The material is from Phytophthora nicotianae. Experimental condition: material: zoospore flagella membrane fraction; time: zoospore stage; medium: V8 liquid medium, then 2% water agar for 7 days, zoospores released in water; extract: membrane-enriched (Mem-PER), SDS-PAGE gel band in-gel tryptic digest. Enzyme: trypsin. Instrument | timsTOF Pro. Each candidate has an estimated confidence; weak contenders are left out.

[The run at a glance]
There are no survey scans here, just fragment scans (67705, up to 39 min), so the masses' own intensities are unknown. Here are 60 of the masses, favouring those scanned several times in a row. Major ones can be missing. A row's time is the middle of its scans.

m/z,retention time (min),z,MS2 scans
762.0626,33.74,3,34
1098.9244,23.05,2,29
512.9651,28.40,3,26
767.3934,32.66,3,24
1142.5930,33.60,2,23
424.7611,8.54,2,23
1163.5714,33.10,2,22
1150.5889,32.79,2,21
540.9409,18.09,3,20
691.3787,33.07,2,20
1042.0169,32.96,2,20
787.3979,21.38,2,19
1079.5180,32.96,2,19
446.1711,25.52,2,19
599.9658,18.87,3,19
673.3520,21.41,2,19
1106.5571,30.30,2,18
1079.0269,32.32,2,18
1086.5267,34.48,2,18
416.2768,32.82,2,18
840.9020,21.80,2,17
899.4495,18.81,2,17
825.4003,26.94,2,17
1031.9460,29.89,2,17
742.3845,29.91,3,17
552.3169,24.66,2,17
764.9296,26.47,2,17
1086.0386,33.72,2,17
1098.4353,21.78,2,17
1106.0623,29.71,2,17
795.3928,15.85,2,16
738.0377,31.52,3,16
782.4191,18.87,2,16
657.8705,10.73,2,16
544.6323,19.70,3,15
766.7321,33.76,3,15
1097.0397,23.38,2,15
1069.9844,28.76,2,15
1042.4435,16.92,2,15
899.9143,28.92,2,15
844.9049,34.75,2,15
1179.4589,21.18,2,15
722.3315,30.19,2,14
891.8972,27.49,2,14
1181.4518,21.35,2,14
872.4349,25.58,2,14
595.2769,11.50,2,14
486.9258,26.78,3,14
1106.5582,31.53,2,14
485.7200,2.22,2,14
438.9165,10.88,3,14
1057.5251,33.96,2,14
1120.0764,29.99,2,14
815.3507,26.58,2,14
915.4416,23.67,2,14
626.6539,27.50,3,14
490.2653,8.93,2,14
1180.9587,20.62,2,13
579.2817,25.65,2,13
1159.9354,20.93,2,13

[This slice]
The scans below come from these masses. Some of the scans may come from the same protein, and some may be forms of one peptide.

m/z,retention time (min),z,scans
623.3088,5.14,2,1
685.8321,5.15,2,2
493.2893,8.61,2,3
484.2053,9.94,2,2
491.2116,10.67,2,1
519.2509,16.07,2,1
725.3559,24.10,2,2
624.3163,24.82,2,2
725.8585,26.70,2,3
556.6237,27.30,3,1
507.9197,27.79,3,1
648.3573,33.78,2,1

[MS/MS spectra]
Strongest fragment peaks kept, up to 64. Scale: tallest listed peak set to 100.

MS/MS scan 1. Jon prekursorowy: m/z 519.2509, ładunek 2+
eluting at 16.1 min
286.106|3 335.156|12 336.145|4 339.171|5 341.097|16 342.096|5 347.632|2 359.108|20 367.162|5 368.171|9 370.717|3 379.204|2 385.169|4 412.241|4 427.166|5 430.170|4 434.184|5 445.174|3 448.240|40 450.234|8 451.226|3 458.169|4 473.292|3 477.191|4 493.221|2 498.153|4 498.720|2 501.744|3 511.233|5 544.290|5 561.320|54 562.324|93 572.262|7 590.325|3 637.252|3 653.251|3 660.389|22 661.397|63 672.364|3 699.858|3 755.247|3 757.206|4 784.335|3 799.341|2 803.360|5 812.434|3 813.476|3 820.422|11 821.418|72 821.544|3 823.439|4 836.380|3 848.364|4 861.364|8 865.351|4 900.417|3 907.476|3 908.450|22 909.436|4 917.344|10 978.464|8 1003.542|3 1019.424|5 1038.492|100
Assignments: no ion series assigned
First choice: no peptide assigned

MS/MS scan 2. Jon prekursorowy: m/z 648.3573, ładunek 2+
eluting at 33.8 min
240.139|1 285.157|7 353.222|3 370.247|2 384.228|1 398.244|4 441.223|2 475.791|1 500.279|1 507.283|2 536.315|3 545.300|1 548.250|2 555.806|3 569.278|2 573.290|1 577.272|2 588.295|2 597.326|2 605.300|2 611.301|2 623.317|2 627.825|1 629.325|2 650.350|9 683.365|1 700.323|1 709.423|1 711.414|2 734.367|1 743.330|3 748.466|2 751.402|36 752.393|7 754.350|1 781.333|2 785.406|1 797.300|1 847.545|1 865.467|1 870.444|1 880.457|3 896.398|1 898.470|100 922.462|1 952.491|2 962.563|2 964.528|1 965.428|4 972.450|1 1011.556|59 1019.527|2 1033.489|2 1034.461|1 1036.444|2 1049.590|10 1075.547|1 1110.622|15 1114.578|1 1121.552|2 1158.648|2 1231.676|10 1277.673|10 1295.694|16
Assignments: y4 at 536.315, y5 +N at 650.350, y6 +T at 751.402, y7 +F at 898.470, y8 +L at 1011.556, y9 +V at 1110.622, y9++ at 555.806, b3 +ANV at 285.157, b4 +L at 398.244, b5 +F at 545.300, y6-NH3 at 734.367, y7-H2O at 880.457, y7-NH3++ at 441.223, b6-NH3 at 629.325, a4 at 370.247
First choice: ANVLFTNFEIK
Assignment confidence: 99%
From: Actin-related protein 2/3 complex subunit 3 (AM587_10010182, W2N4T9)

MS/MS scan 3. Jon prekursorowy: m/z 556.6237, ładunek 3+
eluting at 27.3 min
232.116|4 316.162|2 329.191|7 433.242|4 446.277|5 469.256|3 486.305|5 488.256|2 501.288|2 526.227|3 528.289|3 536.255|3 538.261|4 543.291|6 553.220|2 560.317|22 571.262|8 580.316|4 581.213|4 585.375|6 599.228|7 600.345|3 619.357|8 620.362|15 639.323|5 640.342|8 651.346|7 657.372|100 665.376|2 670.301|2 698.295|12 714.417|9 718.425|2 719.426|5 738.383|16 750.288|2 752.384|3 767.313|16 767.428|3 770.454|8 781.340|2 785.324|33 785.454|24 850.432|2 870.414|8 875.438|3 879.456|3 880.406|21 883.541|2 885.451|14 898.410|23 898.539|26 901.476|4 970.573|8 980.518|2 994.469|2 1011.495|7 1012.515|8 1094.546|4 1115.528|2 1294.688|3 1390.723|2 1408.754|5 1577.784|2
Assignments: y4 at 446.277, y5 +N at 560.317, y6 +P at 657.372, y6++ at 329.191, y7 +L at 770.454, y8 +L at 883.541, y9 +S at 970.573, y13 at 1408.754, b5 at 599.228, b6 +V at 698.295, b7 +S at 785.324, b8 +L at 898.410, b9 +L at 1011.495, y3-NH3 at 316.162, y5-NH3 at 543.291, y6-NH3 at 640.342, b5-H2O at 581.213, b7-H2O at 767.313, b8-H2O at 880.406, b14-H2O++ at 738.383, a2 at 232.116, a6 at 670.301, a8 at 870.414
First choice: C[+57.0215]VDSHVSLLPNISAR
Assignment confidence: 99%
From: Protein FAM136A (AM588_10007253, W2JMH9)

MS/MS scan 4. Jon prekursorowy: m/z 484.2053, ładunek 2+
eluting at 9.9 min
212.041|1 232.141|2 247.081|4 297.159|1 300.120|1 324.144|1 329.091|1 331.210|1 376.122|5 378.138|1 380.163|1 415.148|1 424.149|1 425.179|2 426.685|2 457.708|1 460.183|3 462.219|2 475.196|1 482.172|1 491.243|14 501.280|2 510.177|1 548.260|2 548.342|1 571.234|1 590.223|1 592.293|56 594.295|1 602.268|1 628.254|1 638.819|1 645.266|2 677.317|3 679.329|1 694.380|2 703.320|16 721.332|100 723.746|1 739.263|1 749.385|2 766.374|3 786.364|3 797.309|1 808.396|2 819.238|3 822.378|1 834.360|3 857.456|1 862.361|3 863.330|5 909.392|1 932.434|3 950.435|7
Assignments: y2 +GR at 232.141, y3 +V at 331.210, y4 +C[+57.0215] at 491.243, y5 +T at 592.293, y6 +E at 721.332, y7++ +M at 426.685, b3 +DME at 376.122, y6-H2O at 703.320, y7-H2O at 834.360, precursor-H2O++ at 475.196
First choice: DMETC[+57.0215]VGR
Assignment confidence: 99%
From: Protein FAM136A (AM588_10007253, W2JMH9)

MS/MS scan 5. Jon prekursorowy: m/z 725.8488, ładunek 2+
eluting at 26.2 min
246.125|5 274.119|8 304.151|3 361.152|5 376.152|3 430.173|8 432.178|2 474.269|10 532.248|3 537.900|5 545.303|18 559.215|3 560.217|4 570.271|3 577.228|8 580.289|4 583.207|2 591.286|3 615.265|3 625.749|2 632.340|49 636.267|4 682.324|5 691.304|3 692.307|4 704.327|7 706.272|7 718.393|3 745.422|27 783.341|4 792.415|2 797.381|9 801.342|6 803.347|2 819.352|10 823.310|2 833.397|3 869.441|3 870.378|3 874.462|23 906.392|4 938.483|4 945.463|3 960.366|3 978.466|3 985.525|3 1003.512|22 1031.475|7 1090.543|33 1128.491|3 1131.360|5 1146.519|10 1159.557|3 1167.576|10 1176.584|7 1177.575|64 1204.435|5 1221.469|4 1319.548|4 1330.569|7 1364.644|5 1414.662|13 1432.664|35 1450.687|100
Assignments: y4 at 474.269, y5 +A at 545.303, y6 +S at 632.340, y7 +L at 745.422, y8 +Q[+0.9840] at 874.462, y9 +E at 1003.512, y10 +S at 1090.543, y11 +S at 1177.575, y12++ +W at 682.324, b2 +SW at 274.119, b3 +S at 361.152, b5 +SE at 577.228, b6 +Q[+0.9840] at 706.272, b7 +L at 819.352, b8 +S at 906.392, y11-H2O at 1159.557, y11-H2O++ at 580.289, b4-H2O at 430.173, b5-H2O at 559.215, b7-H2O at 801.342, a2 at 246.125, precursor at 1450.687
First choice: SWSSEQ[+0.9840]LSAAVER
Assignment confidence: 99%
From: Protein FAM136A (AM588_10007253, W2JMH9)

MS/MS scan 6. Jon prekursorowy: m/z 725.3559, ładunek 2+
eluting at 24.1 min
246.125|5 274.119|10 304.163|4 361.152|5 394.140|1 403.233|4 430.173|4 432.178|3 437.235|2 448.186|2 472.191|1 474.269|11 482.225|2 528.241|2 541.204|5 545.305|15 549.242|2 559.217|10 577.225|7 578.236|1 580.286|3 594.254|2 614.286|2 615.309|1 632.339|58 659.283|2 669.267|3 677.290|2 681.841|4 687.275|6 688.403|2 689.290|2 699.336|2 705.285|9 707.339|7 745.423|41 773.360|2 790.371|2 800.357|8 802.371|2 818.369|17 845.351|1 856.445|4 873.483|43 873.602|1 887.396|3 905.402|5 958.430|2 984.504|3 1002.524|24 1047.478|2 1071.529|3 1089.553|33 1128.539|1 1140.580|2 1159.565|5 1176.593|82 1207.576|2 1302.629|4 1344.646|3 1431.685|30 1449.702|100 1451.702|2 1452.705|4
Against scan 5, the neutral mass is about 0.99 Da lighter. Recurring here: scan 5's b2, b3, b5, y4, y5, y6 and y7. Moved by the same mass: that scan's b6 to 705.285, b7 to 818.369, b8 to 905.402, y8 to 873.483, y9 to 1002.524.
Assignments: y2 +ER at 304.163, y3 +V at 403.233, y4 +A at 474.269, y5 +A at 545.305, y6 +S at 632.339, y7 +L at 745.423, y8 +Q at 873.483, y9 +E at 1002.524, y10 +S at 1089.553, y11 +S at 1176.593, y12++ +W at 681.841, b2 +SW at 274.119, b3 +S at 361.152, b4 +S at 448.186, b5 +E at 577.225, b6 +Q at 705.285, b7 +L at 818.369, b8 +S at 905.402, b10 +AA at 1047.478, y6-NH3 at 615.309, y8-NH3 at 856.445, y9-H2O at 984.504, y11-NH3 at 1159.565, y11-NH3++ at 580.286, y12-H2O at 1344.646, b4-H2O at 430.173, b5-H2O at 559.217, b6-H2O at 687.275, b7-H2O at 800.357, b8-H2O at 887.396, b9-H2O at 958.430, b11-H2O at 1128.539, a2 at 246.125, a6 at 677.290, a7 at 790.371, precursor at 1449.702
First choice: SWSSEQLSAAVER
Assignment confidence: 99%
From: Protein FAM136A (AM588_10007253, W2JMH9)

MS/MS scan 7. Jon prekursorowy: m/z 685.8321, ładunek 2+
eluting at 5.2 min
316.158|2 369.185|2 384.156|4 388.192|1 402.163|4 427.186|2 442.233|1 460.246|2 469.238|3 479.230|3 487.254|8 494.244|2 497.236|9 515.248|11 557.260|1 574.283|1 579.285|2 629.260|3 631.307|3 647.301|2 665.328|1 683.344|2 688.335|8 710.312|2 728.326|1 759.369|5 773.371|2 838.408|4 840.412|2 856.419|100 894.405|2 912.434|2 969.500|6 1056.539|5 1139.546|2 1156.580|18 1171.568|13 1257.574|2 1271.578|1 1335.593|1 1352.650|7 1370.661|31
Assignments: y4 at 460.246, y5 +N at 574.283, y6 +G at 631.307, y7 +G at 688.335, y8 +A at 759.369, y9 +P at 856.419, y10 +L at 969.500, y11 +S at 1056.539, y12 +D at 1171.568, b4 at 402.163, b5 +L at 515.248, b7 +PA at 683.344, y4-H2O at 442.233, y5-NH3 at 557.260, y9-H2O at 838.408, b4-H2O at 384.156, b5-H2O at 497.236, b7-H2O at 665.328, b10-NH3 at 894.405, a5 at 487.254, precursor at 1370.661
First choice: AQDSLPAGGNPSEK
Assignment confidence: 99%
From: Protein FAM136A (AM588_10007253, W2JMH9)

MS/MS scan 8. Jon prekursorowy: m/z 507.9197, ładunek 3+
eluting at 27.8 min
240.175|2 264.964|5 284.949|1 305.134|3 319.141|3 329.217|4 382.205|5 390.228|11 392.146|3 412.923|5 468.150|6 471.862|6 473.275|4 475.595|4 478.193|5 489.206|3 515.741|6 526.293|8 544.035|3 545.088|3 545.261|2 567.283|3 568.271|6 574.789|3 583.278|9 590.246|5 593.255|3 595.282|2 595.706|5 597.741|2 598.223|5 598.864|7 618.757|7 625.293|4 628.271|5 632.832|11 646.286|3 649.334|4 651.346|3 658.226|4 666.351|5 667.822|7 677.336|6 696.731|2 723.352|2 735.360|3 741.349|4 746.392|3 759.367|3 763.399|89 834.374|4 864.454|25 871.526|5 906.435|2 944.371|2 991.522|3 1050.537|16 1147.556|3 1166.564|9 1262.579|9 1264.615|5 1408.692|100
Assignments: y3 +DKK at 390.228, y5 +FE at 666.351, y6 +P at 763.399, y6++ at 382.205, y7 +T at 864.454, y8 +W at 1050.537, y9++ +D at 583.278, y10 +V at 1264.615, y12 +GS at 1408.692, b7 at 759.367, y9-H2O at 1147.556, y11-NH3++ at 667.822, b7-H2O at 741.349, int FED at 392.146
First choice: LGSVDWTPFEDKK
Assignment confidence: 90%
From: Uncharacterized protein (L917_06946, W2LCX2)

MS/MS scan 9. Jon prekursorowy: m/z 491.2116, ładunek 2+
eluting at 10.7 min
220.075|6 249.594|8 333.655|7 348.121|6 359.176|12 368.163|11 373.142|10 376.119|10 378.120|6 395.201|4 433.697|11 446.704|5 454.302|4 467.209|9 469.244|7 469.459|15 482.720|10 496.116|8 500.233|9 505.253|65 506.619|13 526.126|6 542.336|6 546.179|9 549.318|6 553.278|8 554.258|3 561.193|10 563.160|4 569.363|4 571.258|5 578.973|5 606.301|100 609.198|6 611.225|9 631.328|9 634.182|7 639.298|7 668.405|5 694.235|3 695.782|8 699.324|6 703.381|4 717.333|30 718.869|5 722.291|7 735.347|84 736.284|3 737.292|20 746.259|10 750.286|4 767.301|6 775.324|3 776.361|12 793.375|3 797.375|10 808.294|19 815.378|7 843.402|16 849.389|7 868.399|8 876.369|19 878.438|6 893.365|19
Against scan 4, the neutral mass is about 14.01 Da heavier. Shared peaks include scan 4's b3. Shifted by that mass, divided by the ion's charge: that scan's y4 to 505.253, y5 to 606.301, y6 to 735.347, y7++ to 433.697.
Assignments: y4 at 505.253, y5 +T at 606.301, y6 +E at 735.347, y7++ +M at 433.697, b3 +DME at 376.119, b6 +TC[+71.0371]V at 750.286, y6-H2O at 717.333, y6-H2O++ at 359.176, a3 at 348.121, a6 at 722.291
First choice: DMETC[+71.0371]VGR
Assignment confidence: 70%
Other contenders: another sequence or form (prob. 30%)
From: Protein FAM136A (AM588_10007253, W2JMH9), if the peptide is right

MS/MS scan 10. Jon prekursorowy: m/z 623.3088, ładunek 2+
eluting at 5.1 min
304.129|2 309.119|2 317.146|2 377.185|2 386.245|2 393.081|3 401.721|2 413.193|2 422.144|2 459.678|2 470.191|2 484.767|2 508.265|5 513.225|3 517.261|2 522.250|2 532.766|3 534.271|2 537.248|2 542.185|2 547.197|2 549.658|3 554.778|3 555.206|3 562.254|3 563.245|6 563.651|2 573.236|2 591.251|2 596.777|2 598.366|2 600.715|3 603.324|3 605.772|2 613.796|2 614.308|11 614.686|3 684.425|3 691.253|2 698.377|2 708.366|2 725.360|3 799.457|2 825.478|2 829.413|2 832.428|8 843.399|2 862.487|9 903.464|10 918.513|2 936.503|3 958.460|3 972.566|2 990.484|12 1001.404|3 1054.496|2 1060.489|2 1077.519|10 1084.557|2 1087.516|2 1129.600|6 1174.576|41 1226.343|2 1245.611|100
Assignments: y7 at 832.428, y8 +A at 903.464, y9 +S at 990.484, y10 +S at 1077.519, y11 +P at 1174.576, y10-NH3 at 1060.489, precursor-H2O++ at 614.308, precursor at 1245.611
First choice: APSSANEAETIR
Assignment confidence: 90%
From: Actin-related protein 2/3 complex subunit 3 (AM587_10010182, W2N4T9)

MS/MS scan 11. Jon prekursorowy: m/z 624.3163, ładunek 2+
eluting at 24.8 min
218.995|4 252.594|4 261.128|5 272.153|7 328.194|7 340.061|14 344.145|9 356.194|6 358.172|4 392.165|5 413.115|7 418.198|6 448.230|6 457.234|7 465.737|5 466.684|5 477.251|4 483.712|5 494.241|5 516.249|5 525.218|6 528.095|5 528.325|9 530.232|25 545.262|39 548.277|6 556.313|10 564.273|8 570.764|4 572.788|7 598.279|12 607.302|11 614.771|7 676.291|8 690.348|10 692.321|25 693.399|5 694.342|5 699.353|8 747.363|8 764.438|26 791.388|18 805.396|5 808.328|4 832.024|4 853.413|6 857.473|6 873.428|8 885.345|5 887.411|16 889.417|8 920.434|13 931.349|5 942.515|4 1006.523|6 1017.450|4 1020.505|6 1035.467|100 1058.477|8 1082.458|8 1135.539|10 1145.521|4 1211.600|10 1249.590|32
Assignments: y5 at 545.262, y6 +F at 692.321, y7 +V at 791.388, y8 +E at 920.434, y9 +D at 1035.467, b4 at 457.234, y9-H2O at 1017.450, int VDE at 344.145
First choice: LVDEVFPN[+0.9840]GEK
Assignment confidence: 90%
From: Actin-related protein 2/3 complex subunit 3 (AM587_10010182, W2N4T9)

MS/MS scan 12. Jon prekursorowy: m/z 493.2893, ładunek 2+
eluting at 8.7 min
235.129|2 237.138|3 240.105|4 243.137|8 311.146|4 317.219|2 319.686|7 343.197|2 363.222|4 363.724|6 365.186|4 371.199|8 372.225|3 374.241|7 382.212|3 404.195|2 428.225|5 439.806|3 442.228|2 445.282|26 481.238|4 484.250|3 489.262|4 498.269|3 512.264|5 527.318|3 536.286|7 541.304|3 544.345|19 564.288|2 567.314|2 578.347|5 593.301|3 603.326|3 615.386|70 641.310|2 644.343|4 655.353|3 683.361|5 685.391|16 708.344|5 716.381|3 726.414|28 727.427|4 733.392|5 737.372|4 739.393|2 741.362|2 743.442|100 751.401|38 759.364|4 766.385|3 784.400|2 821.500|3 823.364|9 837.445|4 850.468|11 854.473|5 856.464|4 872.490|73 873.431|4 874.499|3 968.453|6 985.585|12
Assignments: y3 +QVK at 374.241, y4 +A at 445.282, y5 +V at 544.345, y6 +A at 615.386, y7 +Q at 743.442, y7++ at 372.225, y8 +E at 872.490, b2 +IE at 243.137, b3 +Q at 371.199, b4 +A at 442.228, b5 +V at 541.304, y5-NH3 at 527.318, y7-NH3 at 726.414, y8-H2O at 854.473, y8-NH3++ at 428.225, a3 at 343.197
First choice: IEQAVAQVK
Assignment confidence: 99%
From: Protein FAM136A (AM588_10007253, W2JMH9)

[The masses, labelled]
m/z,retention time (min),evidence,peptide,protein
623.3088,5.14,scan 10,APSSANEAETIR,Actin-related protein 2/3 complex subunit 3 (W2N4T9)
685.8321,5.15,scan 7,AQDSLPAGGNPSEK,Protein FAM136A (W2JMH9)
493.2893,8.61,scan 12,IEQAVAQVK,Protein FAM136A (W2JMH9)
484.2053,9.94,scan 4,DMETC[+57.0215]VGR,Protein FAM136A (W2JMH9)
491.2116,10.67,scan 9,DMETC[+71.0371]VGR (uncertain),"Protein FAM136A (W2JMH9), if the peptide is right"
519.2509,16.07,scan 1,unassigned,-
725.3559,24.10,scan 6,SWSSEQLSAAVER,Protein FAM136A (W2JMH9)
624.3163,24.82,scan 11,LVDEVFPN[+0.9840]GEK,Actin-related protein 2/3 complex subunit 3 (W2N4T9)
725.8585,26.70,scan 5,SWSSEQ[+0.9840]LSAAVER,Protein FAM136A (W2JMH9)
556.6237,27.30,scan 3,C[+57.0215]VDSHVSLLPNISAR,Protein FAM136A (W2JMH9)
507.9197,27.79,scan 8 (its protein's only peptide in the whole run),LGSVDWTPFEDKK,Uncharacterized protein (W2LCX2) (rests on one peptide)
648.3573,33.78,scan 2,ANVLFTNFEIK,Actin-related protein 2/3 complex subunit 3 (W2N4T9)

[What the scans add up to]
- Scans 2, 10 and 11: 3 peptides of Actin-related protein 2/3 complex subunit 3 (AM587_10010182, W2N4T9). These scans cover residues 52-62, 120-131 and 145-155 of its 174 residues.
- Scans 3, 4, 5, 6, 7 and 12: 5 peptides of Protein FAM136A (AM588_10007253, W2JMH9). These scans cover residues 41-53, 87-100 and 108-139 of its 143 residues. Scan 9 may belong here too.